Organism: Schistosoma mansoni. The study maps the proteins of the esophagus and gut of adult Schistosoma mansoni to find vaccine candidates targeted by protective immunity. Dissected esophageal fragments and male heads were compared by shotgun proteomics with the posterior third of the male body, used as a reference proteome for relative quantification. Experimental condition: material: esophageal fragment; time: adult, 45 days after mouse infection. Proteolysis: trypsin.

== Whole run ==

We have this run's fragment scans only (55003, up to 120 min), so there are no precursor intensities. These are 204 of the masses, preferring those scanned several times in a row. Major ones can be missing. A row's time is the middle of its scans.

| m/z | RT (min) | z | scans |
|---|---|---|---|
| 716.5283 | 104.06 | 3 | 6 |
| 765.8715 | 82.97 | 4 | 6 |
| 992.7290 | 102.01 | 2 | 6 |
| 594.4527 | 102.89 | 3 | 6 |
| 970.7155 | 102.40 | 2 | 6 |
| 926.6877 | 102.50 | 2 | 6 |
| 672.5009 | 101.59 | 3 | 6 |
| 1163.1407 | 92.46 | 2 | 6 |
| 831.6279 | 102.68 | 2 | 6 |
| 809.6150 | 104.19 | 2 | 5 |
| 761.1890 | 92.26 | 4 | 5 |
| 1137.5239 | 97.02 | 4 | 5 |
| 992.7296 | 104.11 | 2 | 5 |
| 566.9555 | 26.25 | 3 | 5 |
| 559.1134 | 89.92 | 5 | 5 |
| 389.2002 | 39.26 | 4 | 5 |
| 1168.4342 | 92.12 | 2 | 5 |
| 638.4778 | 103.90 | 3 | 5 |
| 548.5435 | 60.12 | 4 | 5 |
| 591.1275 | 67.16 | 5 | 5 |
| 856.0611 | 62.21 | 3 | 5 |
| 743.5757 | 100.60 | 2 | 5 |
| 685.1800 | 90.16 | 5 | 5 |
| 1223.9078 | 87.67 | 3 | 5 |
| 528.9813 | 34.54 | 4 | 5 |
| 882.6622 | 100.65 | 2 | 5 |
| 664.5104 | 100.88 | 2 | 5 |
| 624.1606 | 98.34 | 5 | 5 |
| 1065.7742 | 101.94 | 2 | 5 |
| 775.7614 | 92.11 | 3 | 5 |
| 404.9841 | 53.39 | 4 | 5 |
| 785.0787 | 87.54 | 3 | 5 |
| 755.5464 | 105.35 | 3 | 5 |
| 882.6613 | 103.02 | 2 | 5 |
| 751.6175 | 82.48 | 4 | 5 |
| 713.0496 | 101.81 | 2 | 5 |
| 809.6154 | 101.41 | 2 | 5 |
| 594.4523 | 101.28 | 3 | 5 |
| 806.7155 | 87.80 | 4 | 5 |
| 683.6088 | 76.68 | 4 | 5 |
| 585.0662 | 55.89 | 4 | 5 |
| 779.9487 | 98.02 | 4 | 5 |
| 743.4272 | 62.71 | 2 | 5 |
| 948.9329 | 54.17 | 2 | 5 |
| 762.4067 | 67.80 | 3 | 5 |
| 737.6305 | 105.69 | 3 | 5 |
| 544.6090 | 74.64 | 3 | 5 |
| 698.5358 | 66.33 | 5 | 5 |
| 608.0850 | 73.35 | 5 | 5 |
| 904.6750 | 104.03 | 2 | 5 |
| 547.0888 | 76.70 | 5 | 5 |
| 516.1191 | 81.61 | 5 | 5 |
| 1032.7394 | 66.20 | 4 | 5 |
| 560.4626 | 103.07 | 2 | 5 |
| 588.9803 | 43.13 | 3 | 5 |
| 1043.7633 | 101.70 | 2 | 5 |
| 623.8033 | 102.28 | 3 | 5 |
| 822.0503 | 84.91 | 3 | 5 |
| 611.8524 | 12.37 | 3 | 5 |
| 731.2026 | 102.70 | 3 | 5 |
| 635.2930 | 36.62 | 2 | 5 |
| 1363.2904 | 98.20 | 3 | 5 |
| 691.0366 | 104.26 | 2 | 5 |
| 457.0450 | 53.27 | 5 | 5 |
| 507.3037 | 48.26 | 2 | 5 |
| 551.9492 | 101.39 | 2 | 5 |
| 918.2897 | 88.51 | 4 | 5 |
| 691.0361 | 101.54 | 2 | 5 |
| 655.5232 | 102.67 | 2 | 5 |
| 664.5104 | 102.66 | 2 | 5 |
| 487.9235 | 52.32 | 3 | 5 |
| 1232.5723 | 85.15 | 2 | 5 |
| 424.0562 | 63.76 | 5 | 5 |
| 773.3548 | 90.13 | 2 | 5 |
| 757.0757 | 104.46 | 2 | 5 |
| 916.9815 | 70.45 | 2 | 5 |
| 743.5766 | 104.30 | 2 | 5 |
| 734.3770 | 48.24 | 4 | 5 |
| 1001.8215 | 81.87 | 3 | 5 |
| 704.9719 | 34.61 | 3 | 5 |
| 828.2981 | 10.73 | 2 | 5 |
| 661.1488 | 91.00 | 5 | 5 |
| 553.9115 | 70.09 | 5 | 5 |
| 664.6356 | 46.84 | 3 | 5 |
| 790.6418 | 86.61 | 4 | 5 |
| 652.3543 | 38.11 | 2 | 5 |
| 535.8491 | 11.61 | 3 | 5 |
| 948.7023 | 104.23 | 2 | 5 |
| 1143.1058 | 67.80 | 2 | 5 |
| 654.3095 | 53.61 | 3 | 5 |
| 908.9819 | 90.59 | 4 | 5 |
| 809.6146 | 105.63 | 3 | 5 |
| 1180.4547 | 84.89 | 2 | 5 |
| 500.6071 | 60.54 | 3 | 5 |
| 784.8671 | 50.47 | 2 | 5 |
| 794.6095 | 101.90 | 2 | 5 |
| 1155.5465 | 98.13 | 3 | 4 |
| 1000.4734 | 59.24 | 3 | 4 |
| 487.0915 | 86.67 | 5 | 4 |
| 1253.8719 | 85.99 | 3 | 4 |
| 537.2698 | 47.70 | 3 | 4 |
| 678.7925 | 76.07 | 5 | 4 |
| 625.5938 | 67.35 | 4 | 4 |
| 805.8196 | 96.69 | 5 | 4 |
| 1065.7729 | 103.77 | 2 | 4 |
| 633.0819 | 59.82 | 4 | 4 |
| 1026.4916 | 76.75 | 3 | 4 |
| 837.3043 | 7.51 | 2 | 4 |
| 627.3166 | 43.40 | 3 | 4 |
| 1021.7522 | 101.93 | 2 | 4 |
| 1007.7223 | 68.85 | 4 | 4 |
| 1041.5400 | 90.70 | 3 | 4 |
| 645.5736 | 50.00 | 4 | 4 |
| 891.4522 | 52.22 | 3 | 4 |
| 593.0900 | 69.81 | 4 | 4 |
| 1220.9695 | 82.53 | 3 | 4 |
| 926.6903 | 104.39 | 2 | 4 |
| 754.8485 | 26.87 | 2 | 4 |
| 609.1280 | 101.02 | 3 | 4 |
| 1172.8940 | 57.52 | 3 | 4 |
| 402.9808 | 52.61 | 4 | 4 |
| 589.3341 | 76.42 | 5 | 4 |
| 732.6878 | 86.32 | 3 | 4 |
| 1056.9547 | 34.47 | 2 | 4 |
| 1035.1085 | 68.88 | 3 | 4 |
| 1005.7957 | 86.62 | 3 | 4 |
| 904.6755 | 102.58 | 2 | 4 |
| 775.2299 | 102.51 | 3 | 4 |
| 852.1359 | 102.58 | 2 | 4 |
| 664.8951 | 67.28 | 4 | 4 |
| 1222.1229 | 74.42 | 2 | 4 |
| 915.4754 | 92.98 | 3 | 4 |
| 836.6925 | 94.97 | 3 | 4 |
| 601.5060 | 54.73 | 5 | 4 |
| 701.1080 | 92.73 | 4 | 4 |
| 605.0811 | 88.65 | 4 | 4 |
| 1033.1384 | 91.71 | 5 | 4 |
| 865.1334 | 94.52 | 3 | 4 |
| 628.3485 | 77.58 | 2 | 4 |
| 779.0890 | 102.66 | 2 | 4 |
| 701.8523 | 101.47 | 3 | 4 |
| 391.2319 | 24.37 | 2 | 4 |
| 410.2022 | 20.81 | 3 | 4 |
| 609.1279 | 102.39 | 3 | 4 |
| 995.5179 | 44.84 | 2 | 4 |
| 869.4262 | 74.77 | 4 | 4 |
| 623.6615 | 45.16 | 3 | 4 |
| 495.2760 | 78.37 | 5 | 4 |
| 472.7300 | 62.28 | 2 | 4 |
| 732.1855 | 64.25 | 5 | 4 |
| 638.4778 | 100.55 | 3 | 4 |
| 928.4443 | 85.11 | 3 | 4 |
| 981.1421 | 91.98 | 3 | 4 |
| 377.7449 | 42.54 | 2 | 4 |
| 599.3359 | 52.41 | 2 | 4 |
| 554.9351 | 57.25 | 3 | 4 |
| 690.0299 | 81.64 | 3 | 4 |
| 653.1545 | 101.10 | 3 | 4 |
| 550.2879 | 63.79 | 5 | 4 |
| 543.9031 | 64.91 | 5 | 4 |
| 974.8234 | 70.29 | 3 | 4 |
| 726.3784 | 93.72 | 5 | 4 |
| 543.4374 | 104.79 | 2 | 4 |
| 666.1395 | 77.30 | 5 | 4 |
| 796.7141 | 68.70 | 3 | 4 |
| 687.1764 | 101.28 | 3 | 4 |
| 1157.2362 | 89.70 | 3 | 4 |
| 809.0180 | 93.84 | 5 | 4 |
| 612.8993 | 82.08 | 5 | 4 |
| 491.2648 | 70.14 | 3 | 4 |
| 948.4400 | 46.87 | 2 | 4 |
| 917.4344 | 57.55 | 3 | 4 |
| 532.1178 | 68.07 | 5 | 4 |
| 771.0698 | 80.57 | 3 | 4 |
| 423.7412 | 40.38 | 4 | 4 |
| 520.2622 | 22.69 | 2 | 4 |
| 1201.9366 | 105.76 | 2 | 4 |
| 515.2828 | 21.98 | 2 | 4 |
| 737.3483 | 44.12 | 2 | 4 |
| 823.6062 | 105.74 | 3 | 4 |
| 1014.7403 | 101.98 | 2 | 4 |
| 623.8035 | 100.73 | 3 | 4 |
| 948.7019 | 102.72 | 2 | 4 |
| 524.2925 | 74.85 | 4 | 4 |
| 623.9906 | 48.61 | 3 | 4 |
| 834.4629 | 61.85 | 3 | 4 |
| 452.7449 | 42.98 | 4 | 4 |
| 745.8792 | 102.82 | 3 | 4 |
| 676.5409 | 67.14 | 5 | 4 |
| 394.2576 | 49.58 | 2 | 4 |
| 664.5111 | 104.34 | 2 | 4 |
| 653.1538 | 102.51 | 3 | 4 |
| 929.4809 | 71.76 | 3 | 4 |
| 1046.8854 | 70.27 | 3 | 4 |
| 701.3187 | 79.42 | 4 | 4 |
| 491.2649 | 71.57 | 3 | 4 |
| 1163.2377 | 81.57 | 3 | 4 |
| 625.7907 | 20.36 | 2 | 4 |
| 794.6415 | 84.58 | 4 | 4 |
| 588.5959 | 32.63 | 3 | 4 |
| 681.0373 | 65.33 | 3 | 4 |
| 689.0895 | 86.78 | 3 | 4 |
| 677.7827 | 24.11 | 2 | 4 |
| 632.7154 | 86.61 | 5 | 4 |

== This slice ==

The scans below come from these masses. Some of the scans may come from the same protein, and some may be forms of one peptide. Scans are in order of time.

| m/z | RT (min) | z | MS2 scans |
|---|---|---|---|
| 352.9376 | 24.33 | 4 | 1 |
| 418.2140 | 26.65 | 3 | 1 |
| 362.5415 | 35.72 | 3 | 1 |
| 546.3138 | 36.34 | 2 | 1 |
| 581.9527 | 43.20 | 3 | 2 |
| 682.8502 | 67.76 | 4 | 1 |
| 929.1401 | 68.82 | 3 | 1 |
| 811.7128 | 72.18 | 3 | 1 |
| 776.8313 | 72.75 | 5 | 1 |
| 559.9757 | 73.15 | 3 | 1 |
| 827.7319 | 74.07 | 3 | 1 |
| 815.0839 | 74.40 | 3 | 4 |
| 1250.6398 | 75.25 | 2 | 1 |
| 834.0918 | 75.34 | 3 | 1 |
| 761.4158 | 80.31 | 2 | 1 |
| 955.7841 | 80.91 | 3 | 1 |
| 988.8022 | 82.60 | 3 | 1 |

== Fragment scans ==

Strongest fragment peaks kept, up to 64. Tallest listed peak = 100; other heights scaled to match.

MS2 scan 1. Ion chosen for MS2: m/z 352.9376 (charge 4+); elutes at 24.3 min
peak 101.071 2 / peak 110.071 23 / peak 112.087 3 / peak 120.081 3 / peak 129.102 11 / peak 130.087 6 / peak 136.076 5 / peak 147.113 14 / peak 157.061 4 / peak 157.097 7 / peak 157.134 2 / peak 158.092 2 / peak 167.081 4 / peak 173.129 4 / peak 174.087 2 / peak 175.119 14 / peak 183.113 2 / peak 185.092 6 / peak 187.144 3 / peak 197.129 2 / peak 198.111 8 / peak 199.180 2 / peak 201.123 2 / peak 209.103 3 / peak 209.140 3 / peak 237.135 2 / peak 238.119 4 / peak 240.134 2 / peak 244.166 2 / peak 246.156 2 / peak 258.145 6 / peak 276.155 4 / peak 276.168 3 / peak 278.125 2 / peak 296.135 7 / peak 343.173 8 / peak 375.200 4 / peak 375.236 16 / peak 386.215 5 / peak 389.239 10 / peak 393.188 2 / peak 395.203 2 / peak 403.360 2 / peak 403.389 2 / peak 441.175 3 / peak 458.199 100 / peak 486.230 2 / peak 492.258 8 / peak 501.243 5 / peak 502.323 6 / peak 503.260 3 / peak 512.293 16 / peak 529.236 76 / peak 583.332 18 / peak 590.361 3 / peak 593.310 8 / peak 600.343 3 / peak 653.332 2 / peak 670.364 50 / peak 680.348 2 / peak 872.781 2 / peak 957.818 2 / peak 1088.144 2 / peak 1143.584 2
Call: RADDAIPSAHVTR 99%
Fragment assignments: y1 at 175.119, y2 at 276.168, y3 at 375.236, y4 at 512.293, y5 at 583.332, y6 at 670.364, b3 at 343.173, b4 at 458.199, b5 at 529.236, y1-NH3 at 158.092, y6-NH3 at 653.332, b4-NH3 at 441.175, a5 at 501.243, internal PS-CO at 157.097, internal PS-H2O at 167.081, internal VT-CO at 173.129, internal VT-H2O at 183.113, internal PS at 185.092, internal VT at 201.123, internal AH at 209.103, internal HV-CO at 209.140, internal HV at 237.135, internal SAH-H2O at 278.125, internal SAH at 296.135, internal PSAH at 393.188, internal SAHV at 395.203, internal PSAHV at 492.258, Imm-H at 110.071, Imm-R-NH3 at 112.087

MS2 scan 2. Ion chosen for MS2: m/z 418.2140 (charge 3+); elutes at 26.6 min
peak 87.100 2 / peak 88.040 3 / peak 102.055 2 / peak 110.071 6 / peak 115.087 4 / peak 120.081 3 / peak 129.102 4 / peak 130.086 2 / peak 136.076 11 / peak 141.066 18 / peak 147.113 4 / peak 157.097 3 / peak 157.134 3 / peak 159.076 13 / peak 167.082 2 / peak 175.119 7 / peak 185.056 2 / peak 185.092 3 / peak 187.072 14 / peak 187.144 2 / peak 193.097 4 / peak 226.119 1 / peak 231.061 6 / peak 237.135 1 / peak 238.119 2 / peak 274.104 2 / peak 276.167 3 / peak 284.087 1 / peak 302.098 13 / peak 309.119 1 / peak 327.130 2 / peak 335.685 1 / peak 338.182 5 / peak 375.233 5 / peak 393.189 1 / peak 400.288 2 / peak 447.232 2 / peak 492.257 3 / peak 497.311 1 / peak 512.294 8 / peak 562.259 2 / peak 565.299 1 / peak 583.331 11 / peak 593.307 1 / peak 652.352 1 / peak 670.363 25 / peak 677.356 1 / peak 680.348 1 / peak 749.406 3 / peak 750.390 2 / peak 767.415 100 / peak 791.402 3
Against scan 1, the neutral mass is about 156.10 Da lighter. The peaks in common include that scan's y1, y2, y3, y4, y5 and y6. Moved by the same mass: that scan's b3 to 187.072 (b2 here), b4 to 302.098 (b3 here).
Call: ADDAIPSAHVTR 99%
Fragment assignments: y1 at 175.119, y2 at 276.167, y3 at 375.233, y4 at 512.294, y5 at 583.331, y6 at 670.363, y6++ at 335.685, y7 at 767.415, b2 at 187.072, b3 at 302.098, y6-H2O at 652.352, y7-H2O at 749.406, y7-NH3 at 750.390, b3-H2O at 284.087, a2 at 159.076, a3 at 274.104, internal PS-CO at 157.097, internal PS-H2O at 167.082, internal PS at 185.092, internal DD at 231.061, internal HV at 237.135, internal HVT at 338.182, internal PSAH at 393.189, internal PSAHV at 492.257, internal PSAHVT at 593.307, Imm-D at 88.040, Imm-H at 110.071

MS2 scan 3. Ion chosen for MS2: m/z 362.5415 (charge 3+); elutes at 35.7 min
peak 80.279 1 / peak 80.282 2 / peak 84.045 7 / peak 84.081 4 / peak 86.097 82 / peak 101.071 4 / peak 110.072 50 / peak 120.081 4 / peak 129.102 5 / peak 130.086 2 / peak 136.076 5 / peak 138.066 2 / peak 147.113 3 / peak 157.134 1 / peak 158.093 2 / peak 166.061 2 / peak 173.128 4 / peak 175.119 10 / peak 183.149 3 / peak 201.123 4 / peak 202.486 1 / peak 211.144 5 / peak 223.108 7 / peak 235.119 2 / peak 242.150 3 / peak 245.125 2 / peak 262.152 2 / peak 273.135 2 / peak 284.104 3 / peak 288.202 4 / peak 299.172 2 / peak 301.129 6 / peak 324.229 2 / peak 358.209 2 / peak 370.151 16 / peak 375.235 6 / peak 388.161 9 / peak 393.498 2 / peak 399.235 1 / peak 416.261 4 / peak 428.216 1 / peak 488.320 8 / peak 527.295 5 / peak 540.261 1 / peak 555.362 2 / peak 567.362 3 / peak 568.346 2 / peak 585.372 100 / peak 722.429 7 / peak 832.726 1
Call: LSYHPLISR 99%
Fragment assignments: y1 at 175.119, y2 at 262.152, y3 at 375.235, y4 at 488.320, y5 at 585.372, y6 at 722.429, b2 at 201.123, y1-NH3 at 158.093, y2-NH3 at 245.125, y3-NH3 at 358.209, y5-H2O at 567.362, y5-NH3 at 568.346, a2 at 173.128, internal PL-CO at 183.149, internal PL at 211.144, internal HP at 235.119, internal YH-CO at 273.135, internal YH at 301.129, internal PLI at 324.229, internal SYH-H2O at 370.151, internal SYH at 388.161, Imm-L/I at 86.097, Imm-H at 110.072, Imm-Y at 136.076

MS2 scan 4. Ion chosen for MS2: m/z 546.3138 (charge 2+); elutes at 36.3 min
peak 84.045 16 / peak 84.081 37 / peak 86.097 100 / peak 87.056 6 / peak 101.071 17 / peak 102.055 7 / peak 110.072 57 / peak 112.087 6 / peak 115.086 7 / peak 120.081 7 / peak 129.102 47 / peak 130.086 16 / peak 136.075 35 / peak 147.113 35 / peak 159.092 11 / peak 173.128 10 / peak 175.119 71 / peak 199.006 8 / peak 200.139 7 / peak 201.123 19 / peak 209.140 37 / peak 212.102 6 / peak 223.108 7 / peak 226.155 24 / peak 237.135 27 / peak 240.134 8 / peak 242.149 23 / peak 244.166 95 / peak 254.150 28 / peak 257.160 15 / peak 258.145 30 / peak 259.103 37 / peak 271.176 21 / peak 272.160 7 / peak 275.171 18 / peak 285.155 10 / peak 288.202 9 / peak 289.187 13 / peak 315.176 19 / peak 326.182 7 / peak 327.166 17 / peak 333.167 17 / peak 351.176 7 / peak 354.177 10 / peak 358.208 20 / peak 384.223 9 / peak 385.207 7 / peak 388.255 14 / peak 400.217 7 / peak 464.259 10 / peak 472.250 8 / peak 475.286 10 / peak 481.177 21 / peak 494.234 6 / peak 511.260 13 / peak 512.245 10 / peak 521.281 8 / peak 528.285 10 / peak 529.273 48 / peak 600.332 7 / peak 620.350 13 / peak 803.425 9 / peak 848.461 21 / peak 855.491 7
Call: HVNIGVLDPK 99%
Fragment assignments: y1 at 147.113, y2 at 244.166, y8 at 855.491, b2 at 237.135, b3 at 351.176, b4 at 464.259, b5 at 521.281, b6 at 620.350, b8 at 848.461, y1-H2O at 129.102, y1-NH3 at 130.086, y2-H2O at 226.155, b3-H2O at 333.167, a2 at 209.140, internal NIG at 285.155, internal VNIG at 384.223, internal GVLD at 385.207, Imm-K-NH3 at 84.081, Imm-L/I at 86.097, Imm-N at 87.056, Imm-H at 110.072

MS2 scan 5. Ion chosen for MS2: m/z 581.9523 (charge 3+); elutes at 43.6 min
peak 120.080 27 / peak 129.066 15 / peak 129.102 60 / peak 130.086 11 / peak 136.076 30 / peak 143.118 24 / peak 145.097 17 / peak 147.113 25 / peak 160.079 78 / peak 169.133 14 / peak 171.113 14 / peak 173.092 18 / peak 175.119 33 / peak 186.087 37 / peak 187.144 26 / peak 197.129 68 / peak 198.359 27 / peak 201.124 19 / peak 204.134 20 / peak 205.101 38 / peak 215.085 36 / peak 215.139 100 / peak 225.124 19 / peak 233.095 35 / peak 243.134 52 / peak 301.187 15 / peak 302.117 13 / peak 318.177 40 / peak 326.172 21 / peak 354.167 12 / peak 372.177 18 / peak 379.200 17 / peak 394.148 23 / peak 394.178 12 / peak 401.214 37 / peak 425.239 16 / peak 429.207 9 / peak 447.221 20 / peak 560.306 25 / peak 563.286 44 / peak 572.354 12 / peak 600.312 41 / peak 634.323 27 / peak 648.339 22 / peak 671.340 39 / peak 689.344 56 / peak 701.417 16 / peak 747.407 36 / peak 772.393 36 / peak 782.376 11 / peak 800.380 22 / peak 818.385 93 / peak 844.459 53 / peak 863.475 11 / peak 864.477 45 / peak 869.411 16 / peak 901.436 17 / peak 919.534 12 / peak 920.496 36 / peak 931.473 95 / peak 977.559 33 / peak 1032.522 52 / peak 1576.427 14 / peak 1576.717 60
Call: ELESEALAETAAQPER 99%
Fragment assignments: y1 at 175.119, y3 at 401.214, y5 at 600.312, y6 at 671.340, y7 at 772.393, y8 at 901.436, b2 at 243.134, b3 at 372.177, y12-H2O++ at 634.323, b2-H2O at 225.124, b3-H2O at 354.167, a2 at 215.139

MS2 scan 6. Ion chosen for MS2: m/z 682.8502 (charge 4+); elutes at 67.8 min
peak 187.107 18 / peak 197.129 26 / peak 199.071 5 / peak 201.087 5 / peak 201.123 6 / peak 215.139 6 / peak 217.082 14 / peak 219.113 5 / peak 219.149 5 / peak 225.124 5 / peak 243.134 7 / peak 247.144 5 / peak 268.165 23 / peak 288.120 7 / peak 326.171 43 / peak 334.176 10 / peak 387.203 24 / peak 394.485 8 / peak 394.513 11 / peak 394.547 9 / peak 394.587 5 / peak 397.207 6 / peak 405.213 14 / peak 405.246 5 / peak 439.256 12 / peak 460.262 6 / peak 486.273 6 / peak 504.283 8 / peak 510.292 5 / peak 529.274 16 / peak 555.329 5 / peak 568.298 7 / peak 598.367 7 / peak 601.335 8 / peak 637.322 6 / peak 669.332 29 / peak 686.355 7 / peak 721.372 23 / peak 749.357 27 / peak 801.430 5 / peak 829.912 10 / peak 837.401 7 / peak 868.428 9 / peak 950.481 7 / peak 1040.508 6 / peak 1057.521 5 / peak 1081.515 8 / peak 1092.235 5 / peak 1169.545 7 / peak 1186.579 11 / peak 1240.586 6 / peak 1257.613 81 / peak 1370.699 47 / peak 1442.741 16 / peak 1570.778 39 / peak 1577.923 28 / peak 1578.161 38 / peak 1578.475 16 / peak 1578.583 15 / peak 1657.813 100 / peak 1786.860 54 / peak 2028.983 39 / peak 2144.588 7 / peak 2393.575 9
Call: VSVFAPVELESEALAETAAQPERER 99%
Fragment assignments: y3 at 460.262, y5 at 686.355, y9 at 1057.521, y9++ at 529.274, y10 at 1186.579, y11 at 1257.613, y12 at 1370.699, y13++ at 721.372, y14 at 1570.778, y15 at 1657.813, y16 at 1786.860, y17++ at 950.481, y18 at 2028.983, b2 at 187.107, b5 at 504.283, b6 at 601.335, y5-NH3 at 669.332, y7-NH3 at 868.428, y9-NH3 at 1040.508, y10-NH3 at 1169.545, y11-NH3 at 1240.586, b3-H2O at 268.165, b5-H2O at 486.273, internal PV at 197.129, internal ES-H2O at 199.071, internal EA at 201.087, internal EL-CO at 215.139, internal ES at 217.082, internal FA at 219.113, internal VF-CO at 219.149, internal EL-H2O at 225.124, internal EL at 243.134, internal VF at 247.144, internal SEA at 288.120, internal PVE at 326.171, internal SVF at 334.176, internal APVE at 397.207, internal SVFA at 405.213, internal PVEL at 439.256, internal PVELE at 568.298

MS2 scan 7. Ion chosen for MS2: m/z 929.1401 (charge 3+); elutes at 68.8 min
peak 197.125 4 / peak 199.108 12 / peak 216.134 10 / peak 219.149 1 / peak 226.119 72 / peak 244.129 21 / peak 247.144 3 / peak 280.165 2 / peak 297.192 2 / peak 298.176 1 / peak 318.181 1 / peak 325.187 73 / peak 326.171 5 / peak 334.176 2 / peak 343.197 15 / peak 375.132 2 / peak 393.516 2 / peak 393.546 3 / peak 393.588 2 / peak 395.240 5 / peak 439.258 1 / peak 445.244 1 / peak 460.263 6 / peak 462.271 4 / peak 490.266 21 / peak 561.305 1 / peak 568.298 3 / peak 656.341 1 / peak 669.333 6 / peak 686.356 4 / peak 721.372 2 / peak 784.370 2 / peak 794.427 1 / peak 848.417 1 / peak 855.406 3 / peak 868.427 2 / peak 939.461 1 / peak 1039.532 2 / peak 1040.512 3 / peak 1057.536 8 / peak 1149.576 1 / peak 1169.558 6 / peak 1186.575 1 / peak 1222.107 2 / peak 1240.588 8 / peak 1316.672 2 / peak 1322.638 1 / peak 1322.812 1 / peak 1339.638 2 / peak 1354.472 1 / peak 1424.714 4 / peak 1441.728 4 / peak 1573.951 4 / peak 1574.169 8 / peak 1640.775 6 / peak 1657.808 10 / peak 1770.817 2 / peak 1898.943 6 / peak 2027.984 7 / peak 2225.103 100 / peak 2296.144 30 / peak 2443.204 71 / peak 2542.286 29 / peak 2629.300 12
Call: (cam)-VSVFAPVELESEALAETAAQPERER 40%
Fragment assignments: y3 at 460.263, y5 at 686.356, y9 at 1057.536, y10 at 1186.575, y13 at 1441.728, y13++ at 721.372, y15 at 1657.808, y20 at 2225.103, y21 at 2296.144, y22 at 2443.204, y22++ at 1222.107, y23 at 2542.286, y24 at 2629.300, b2 at 244.129, b3 at 343.197, b4 at 490.266, b5 at 561.305, y5-NH3 at 669.333, y7-NH3 at 868.427, y8-NH3 at 939.461, y9-H2O at 1039.532, y9-NH3 at 1040.512, y10-NH3 at 1169.558, y11-NH3 at 1240.588, y13-NH3 at 1424.714, y15-NH3 at 1640.775, b2-H2O at 226.119, b3-H2O at 325.187, a2 at 216.134, a4 at 462.271, internal VF-CO at 219.149, internal VF at 247.144, internal VFA at 318.181, internal PVE at 326.171, internal SVF at 334.176, internal PVEL at 439.258, internal PVELE at 568.298

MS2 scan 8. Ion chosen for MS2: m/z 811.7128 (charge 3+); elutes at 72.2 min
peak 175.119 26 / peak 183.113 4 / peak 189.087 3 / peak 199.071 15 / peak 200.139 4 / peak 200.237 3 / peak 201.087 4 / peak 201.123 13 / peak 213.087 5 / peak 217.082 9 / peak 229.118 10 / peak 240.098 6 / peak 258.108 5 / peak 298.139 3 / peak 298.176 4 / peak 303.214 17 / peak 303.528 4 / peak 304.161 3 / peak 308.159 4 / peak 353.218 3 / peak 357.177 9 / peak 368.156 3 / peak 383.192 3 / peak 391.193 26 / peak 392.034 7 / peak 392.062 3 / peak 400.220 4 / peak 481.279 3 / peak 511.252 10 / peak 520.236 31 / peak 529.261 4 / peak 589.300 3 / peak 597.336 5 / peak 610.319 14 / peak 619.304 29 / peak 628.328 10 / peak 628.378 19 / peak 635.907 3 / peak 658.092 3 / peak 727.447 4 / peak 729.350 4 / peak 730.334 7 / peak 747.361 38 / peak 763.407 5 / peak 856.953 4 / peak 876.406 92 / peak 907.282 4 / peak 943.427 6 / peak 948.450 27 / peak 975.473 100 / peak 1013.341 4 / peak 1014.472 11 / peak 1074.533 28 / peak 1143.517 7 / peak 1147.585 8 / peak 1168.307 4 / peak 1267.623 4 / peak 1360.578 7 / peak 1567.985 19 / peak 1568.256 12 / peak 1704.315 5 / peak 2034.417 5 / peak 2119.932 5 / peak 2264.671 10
Call: ETLGQVEADAESEVVEQVESER 99%
Fragment assignments: y1 at 175.119, y2 at 304.161, y3 at 391.193, y4 at 520.236, y5 at 619.304, y6 at 747.361, y7 at 876.406, y8 at 975.473, y9 at 1074.533, b5 at 529.261, b6 at 628.328, b9 at 943.427, b10 at 1014.472, b11 at 1143.517, y6-H2O at 729.350, y6-NH3 at 730.334, b2-H2O at 213.087, b4-H2O at 383.192, b5-H2O at 511.252, b6-H2O at 610.319, internal ES-CO at 189.087, internal ES-H2O at 199.071, internal EA at 201.087, internal VE-CO at 201.123, internal ES at 217.082, internal VE at 229.118, internal EQ-H2O at 240.098, internal EQ at 258.108, internal QVE at 357.177, internal TLGQ at 400.220

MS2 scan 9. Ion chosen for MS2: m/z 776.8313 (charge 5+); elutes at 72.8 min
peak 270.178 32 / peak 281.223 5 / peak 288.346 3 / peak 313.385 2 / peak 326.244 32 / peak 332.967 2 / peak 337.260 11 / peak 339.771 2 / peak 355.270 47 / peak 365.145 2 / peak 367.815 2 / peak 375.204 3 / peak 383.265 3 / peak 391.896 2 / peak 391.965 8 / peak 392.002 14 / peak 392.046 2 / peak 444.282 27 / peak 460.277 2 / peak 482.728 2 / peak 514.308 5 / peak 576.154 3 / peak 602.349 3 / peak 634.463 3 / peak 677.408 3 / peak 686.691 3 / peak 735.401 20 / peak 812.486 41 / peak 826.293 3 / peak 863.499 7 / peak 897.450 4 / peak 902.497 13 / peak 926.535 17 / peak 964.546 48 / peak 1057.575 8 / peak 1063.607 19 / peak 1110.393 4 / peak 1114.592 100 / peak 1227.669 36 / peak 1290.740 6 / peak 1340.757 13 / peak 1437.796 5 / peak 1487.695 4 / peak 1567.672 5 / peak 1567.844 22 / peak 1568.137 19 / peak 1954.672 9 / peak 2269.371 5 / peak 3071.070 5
Call: not identified

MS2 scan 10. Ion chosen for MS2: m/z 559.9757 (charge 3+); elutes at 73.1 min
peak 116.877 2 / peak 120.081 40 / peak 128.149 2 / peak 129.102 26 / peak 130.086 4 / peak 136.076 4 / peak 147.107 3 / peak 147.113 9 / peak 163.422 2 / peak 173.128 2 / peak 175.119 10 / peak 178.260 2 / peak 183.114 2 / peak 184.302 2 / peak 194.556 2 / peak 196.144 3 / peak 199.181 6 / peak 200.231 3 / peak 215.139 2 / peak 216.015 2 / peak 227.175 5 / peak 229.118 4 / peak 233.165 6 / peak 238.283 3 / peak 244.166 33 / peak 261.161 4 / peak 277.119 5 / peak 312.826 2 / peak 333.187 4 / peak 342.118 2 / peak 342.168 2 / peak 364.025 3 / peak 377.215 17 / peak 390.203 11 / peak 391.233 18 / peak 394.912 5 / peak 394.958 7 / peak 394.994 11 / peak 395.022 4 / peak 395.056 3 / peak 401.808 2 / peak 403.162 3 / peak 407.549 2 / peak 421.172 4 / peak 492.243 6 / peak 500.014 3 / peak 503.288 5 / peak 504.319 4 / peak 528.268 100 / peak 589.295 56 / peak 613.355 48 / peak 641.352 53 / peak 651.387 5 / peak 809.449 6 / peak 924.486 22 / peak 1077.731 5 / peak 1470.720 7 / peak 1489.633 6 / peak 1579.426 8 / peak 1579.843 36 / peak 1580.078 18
Call: RAWNLLDGTFIFPK 99%
Fragment assignments: y1 at 147.113, y2 at 244.166, y3 at 391.233, y4 at 504.319, y5 at 651.387, y7 at 809.449, y8 at 924.486, b4 at 528.268, b5 at 641.352, y1-H2O at 129.102, y1-NH3 at 130.086, a5 at 613.355, internal LD at 229.118, internal FI-CO at 233.165, internal FI at 261.161, internal DGTF at 421.172, Imm-F at 120.081
Another precursor seems to contribute: IIFELFNDVPDTTR, 3+, precursor 560.63. Ions: y1 at 175.119, b2 at 227.175, y3 at 377.215, y4 at 492.243, b4 at 503.288, y5 at 589.295

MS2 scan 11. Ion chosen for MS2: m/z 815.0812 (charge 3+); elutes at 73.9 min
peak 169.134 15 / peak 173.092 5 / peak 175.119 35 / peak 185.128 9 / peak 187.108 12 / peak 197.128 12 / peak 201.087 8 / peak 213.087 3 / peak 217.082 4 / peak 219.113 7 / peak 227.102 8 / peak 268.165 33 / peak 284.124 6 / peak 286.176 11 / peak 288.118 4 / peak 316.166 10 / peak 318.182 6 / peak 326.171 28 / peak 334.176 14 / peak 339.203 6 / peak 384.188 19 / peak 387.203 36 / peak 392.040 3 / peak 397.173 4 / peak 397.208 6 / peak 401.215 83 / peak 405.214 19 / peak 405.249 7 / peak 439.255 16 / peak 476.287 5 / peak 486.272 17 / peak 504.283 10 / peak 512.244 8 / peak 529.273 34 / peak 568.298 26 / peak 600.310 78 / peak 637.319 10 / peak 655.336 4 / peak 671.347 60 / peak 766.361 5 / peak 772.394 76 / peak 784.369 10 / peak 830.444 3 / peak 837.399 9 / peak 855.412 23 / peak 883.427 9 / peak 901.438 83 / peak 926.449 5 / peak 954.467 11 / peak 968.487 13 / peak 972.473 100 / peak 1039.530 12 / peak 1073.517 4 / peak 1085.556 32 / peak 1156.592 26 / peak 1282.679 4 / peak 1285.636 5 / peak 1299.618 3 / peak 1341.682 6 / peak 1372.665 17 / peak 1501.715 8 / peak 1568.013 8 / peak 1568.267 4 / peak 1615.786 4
Against scan 6, this peptide measures about 285.15 Da lighter. Recurring here: that scan's b2 and b5. Shifted by that mass: scan 6's y3 to 175.119 (y1 here), y5 to 401.215 (y3 here), y10 to 901.438 (y8 here), y11 to 972.473 (y9 here), y12 to 1085.556 (y10 here).
Call: VSVFAPVELESEALAETAAQPER 99%
Fragment assignments: y1 at 175.119, y3 at 401.215, y4 at 529.273, y5 at 600.310, y6 at 671.347, y7 at 772.394, y8 at 901.438, y9 at 972.473, y10 at 1085.556, y11 at 1156.592, y12 at 1285.636, y13 at 1372.665, y14 at 1501.715, b2 at 187.108, b3 at 286.176, b5 at 504.283, y3-NH3 at 384.188, y4-NH3 at 512.244, y8-H2O at 883.427, y9-H2O at 954.467, b3-H2O at 268.165, b5-H2O at 486.272, a5 at 476.287, internal PV-CO at 169.134, internal TA at 173.092, internal AL at 185.128, internal PV at 197.128, internal EA at 201.087, internal ES at 217.082, internal FA at 219.113, internal PE at 227.102, internal SEA at 288.118, internal FAP at 316.166, internal VFA at 318.182, internal PVE at 326.171, internal SVF at 334.176, internal APVE at 397.208, internal SVFA at 405.214, internal PVEL at 439.255, internal PVELE at 568.298

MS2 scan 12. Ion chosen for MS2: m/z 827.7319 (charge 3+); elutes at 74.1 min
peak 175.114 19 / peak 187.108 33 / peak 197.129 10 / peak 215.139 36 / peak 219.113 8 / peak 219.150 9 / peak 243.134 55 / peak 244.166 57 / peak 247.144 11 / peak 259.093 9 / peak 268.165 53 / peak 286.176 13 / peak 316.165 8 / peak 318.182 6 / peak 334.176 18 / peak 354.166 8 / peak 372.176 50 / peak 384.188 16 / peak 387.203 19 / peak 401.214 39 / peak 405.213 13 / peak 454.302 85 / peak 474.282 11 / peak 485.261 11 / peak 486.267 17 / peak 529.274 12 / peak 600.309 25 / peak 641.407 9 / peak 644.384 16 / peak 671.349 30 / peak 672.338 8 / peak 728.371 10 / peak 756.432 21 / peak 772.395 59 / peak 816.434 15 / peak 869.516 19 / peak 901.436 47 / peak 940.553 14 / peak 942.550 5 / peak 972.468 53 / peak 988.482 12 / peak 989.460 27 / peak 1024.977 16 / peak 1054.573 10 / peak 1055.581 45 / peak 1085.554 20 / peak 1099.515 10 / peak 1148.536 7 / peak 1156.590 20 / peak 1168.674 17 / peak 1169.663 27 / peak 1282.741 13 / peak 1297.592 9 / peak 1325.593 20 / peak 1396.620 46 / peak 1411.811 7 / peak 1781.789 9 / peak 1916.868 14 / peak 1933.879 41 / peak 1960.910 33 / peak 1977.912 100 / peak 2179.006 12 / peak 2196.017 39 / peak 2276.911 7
Against scan 11, the neutral mass is about 37.95 Da heavier. The peaks in common include scan 11's y4, y5, y6, y7, y8, y9, y10 and y11.
Call: VSVFAPVELESEALAETAAQPER, carrying a calcium ion in place of two protons (+37.947 Da) at an undetermined site 90%
Fragment assignments: y3 at 401.214, y4 at 529.274, y5 at 600.309, y6 at 671.349, y7 at 772.395, y8 at 901.436, y9 at 972.468, y10 at 1085.554, y11 at 1156.590, y16 at 1781.789, y18 at 1977.912, y18++ at 989.460, y19++ at 1024.977, y20 at 2196.017, b2 at 187.108, b3 at 286.176, b12 at 1325.593, b13 at 1396.620, y3-NH3 at 384.188, y20-NH3 at 2179.006, b3-H2O at 268.165, b5-H2O at 486.267, a12 at 1297.592, internal PV at 197.129, internal LE-CO at 215.139, internal FA at 219.113, internal VF-CO at 219.150, internal LE at 243.134, internal VF at 247.144, internal FAP at 316.165, internal VFA at 318.182, internal SVF at 334.176, internal SVFA at 405.213

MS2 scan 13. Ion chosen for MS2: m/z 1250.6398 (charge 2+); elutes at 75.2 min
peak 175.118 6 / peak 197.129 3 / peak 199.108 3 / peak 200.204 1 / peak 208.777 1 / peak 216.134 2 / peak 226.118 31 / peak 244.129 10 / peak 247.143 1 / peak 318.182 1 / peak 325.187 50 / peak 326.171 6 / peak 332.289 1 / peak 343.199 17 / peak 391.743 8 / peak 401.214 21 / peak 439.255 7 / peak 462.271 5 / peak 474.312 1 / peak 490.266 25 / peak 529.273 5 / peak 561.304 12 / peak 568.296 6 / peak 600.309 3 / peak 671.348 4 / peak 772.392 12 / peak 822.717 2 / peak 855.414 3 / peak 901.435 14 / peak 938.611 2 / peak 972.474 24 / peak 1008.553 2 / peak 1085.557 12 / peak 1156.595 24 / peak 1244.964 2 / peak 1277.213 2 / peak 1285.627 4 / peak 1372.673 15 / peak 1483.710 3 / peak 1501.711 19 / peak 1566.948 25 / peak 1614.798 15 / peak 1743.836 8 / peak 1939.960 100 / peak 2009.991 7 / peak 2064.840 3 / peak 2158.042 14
Call: (cam)-VSVFAPVELESEALAETAAQPER 40%
Fragment assignments: y1 at 175.118, y3 at 401.214, y4 at 529.273, y5 at 600.309, y6 at 671.348, y7 at 772.392, y8 at 901.435, y9 at 972.474, y10 at 1085.557, y11 at 1156.595, y12 at 1285.627, y13 at 1372.673, y14 at 1501.711, y15 at 1614.798, y16 at 1743.836, y18 at 1939.960, b2 at 244.129, b3 at 343.199, b4 at 490.266, b5 at 561.304, y14-H2O at 1483.710, b2-H2O at 226.118, b3-H2O at 325.187, a2 at 216.134, a4 at 462.271, internal PV at 197.129, internal VF at 247.143, internal VFA at 318.182, internal PVE at 326.171, internal PVEL at 439.255, internal PVELE at 568.296

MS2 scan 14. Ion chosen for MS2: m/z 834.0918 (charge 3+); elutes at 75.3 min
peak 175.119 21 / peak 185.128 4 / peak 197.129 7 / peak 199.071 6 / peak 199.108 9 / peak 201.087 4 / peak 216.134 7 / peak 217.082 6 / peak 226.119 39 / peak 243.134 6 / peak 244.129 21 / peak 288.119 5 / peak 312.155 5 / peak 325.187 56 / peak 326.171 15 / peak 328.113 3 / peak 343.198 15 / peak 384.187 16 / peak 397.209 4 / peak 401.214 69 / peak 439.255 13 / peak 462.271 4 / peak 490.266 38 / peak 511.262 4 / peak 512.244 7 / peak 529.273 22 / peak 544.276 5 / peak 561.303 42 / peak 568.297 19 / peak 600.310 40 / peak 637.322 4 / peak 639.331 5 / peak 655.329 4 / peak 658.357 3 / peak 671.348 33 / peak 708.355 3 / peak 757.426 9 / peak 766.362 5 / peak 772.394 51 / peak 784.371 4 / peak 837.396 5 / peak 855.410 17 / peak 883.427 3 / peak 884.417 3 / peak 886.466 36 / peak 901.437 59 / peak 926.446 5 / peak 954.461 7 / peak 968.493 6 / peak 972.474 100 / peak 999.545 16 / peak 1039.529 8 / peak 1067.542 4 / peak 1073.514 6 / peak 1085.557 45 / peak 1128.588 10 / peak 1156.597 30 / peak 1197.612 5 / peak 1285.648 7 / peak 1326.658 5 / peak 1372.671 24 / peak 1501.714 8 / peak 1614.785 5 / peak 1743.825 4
Relative to scan 11, this peptide measures about 57.03 Da heavier. Shared peaks include that scan's y7, y8, y9, y10, y11, y12, y13 and y14. Shifted by that mass: scan 11's b5 to 561.303.
Call: (cam)-VSVFAPVELESEALAETAAQPER 75%
Fragment assignments: y1 at 175.119, y3 at 401.214, y4 at 529.273, y5 at 600.310, y6 at 671.348, y7 at 772.394, y8 at 901.437, y9 at 972.474, y10 at 1085.557, y11 at 1156.597, y12 at 1285.648, y13 at 1372.671, y14 at 1501.714, y15 at 1614.785, y16 at 1743.825, b2 at 244.129, b3 at 343.198, b4 at 490.266, b5 at 561.303, b6 at 658.357, b7 at 757.426, b8 at 886.466, b9 at 999.545, b10 at 1128.588, y3-NH3 at 384.187, y4-H2O at 511.262, y4-NH3 at 512.244, y8-H2O at 883.427, y8-NH3 at 884.417, y9-H2O at 954.461, y10-H2O at 1067.542, b2-H2O at 226.119, b3-H2O at 325.187, b11-H2O at 1197.612, b12-H2O at 1326.658, a2 at 216.134, a4 at 462.271, internal AL at 185.128, internal PV at 197.129, internal ES-H2O at 199.071, internal EA at 201.087, internal ES at 217.082, internal EL at 243.134, internal SEA at 288.119, internal PVE at 326.171, internal APVE at 397.209, internal PVEL at 439.255, internal PVELE at 568.297, internal PVELES at 655.329

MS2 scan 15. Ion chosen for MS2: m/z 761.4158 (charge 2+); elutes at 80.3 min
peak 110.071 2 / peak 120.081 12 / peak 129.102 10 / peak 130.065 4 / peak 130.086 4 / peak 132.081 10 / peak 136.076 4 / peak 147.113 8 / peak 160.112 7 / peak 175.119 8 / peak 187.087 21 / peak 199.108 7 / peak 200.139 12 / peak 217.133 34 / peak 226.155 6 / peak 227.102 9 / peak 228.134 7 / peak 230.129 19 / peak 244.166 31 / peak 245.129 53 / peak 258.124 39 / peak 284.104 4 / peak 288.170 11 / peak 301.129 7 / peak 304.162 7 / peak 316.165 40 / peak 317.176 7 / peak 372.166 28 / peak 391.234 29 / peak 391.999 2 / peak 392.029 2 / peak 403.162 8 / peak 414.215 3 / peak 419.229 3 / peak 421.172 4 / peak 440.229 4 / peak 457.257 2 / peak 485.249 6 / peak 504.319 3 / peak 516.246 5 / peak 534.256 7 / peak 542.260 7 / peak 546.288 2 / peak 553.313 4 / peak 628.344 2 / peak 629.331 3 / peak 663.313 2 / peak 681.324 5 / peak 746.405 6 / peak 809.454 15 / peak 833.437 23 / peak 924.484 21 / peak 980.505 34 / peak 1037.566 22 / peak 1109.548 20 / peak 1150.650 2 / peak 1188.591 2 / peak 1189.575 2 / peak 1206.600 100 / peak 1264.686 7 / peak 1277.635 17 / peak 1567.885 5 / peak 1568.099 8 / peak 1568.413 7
Relative to scan 10, the neutral mass is about 156.09 Da lighter. Recurring here: scan 10's y1, y2, y3, y4, y7 and y8.
Call: AWNLLDGTFIFPK 90%
Fragment assignments: y1 at 147.113, y2 at 244.166, y3 at 391.234, y4 at 504.319, y7 at 809.454, y8 at 924.484, y9 at 1037.566, y10 at 1150.650, y11 at 1264.686, b2 at 258.124, b3 at 372.166, b4 at 485.249, y1-H2O at 129.102, y1-NH3 at 130.086, y2-H2O at 226.155, a2 at 230.129, a4 at 457.257, internal WNL at 414.215, internal GTFI at 419.229, internal DGTF at 421.172, Imm-F at 120.081

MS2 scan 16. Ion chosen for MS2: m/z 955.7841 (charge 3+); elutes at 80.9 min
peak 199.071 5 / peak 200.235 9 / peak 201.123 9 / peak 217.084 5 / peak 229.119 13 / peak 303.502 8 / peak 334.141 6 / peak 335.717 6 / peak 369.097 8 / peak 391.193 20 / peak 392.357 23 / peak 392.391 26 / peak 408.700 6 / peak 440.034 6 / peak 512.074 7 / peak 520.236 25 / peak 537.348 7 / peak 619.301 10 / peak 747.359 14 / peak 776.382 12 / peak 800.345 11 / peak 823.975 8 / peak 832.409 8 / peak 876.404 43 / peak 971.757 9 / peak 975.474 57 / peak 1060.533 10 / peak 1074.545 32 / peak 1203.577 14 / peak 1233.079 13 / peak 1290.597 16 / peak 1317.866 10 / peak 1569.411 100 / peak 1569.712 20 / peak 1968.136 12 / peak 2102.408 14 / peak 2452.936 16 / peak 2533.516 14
Compared with scan 8, the neutral mass is about 432.21 Da heavier. The peaks in common include scan 8's y3, y4, y5, y6, y7, y8 and y9. Shifted by that mass: that scan's b6 to 1060.533 (b10 here).
Call: EVFGETLGQVEADAESEVVEQVESER 90%
Fragment assignments: y3 at 391.193, y4 at 520.236, y5 at 619.301, y6 at 747.359, y7 at 876.404, y8 at 975.474, y9 at 1074.545, y10 at 1203.577, y11 at 1290.597, b2 at 229.119, b7 at 776.382, b10 at 1060.533, a2 at 201.123, internal FGE at 334.141

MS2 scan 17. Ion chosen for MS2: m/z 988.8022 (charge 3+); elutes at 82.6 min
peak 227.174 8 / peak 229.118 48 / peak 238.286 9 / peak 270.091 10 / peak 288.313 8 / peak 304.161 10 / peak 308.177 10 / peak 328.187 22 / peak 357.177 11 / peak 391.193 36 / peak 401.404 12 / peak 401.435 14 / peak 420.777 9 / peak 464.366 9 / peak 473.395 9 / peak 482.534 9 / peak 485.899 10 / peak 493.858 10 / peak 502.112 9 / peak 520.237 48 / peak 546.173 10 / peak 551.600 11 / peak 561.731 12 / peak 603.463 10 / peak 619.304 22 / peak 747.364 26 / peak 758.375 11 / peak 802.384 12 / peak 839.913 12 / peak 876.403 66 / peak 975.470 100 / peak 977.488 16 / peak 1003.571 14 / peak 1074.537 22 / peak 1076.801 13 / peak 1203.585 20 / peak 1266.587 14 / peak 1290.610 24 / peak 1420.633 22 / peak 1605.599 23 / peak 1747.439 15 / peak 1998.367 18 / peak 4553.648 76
Relative to scan 16, this peptide measures about 99.05 Da heavier. The peaks in common include that scan's y4, y5, y6, y7, y8, y9, y10 and y11.
Call: VEVFGETLGQVEADAESEVVEQVESER 90%
Fragment assignments: y2 at 304.161, y3 at 391.193, y4 at 520.237, y5 at 619.304, y6 at 747.364, y7 at 876.403, y8 at 975.470, y9 at 1074.537, y10 at 1203.585, y11 at 1290.610, b2 at 229.118, b3 at 328.187, internal QVE at 357.177

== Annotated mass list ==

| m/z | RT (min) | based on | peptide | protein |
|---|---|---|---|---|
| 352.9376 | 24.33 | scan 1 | RADDAIPSAHVTR | 26S proteasome non-ATPase regulatory subunit 8 (G4M1T7) |
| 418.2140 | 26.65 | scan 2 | ADDAIPSAHVTR | 26S proteasome non-ATPase regulatory subunit 8 (G4M1T7) |
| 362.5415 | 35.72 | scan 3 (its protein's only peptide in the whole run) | LSYHPLISR | Putative p53 regulated pa26 nuclear protein sestrin (A0A3Q0KPB5) (rests on one peptide) |
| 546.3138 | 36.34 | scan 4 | HVNIGVLDPK | Thioredoxin domain-containing protein (A0A3Q0KFZ1) |
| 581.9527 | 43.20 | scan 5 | ELESEALAETAAQPER | ZU5 domain-containing protein (A0A5K4FE98) |
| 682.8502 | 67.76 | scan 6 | VSVFAPVELESEALAETAAQPERER | ZU5 domain-containing protein (A0A5K4FE98) |
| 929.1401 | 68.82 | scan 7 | (cam)-VSVFAPVELESEALAETAAQPERER (only a guess) | ZU5 domain-containing protein (A0A5K4FE98), if the peptide is right |
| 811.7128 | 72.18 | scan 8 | ETLGQVEADAESEVVEQVESER | ZU5 domain-containing protein (A0A5K4FE98) |
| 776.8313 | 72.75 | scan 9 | not assigned | - |
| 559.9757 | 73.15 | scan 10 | RAWNLLDGTFIFPK | 26S proteasome non-ATPase regulatory subunit 8 (G4M1T7) |
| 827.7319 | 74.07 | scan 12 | VSVFAPVELESEALAETAAQPER and a calcium ion in place of two protons (+37.947 Da), position not fixed by the fragments | ZU5 domain-containing protein (A0A5K4FE98) |
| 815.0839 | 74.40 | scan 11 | VSVFAPVELESEALAETAAQPER | ZU5 domain-containing protein (A0A5K4FE98) |
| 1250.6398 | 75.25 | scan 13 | (cam)-VSVFAPVELESEALAETAAQPER (only a guess) | ZU5 domain-containing protein (A0A5K4FE98), if the peptide is right |
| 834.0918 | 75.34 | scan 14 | (cam)-VSVFAPVELESEALAETAAQPER (uncertain) | ZU5 domain-containing protein (A0A5K4FE98), if the peptide is right |
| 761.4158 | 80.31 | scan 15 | AWNLLDGTFIFPK | 26S proteasome non-ATPase regulatory subunit 8 (G4M1T7) |
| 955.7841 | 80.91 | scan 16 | EVFGETLGQVEADAESEVVEQVESER | ZU5 domain-containing protein (A0A5K4FE98) |
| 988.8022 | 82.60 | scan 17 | VEVFGETLGQVEADAESEVVEQVESER | ZU5 domain-containing protein (A0A5K4FE98) |

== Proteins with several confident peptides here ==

- Scans 1, 2, 10 and 15: 4 peptides of 26S proteasome non-ATPase regulatory subunit 8 (G4M1T7). These scans cover residues 223-236 and 240-252 of its 265 residues.
- Scans 5, 6, 8, 11, 12, 16 and 17: 6 peptides of ZU5 domain-containing protein (A0A5K4FE98). These scans cover residues 2541-2592 of its 3126 residues. Scans 7, 13 and 14 may belong here too.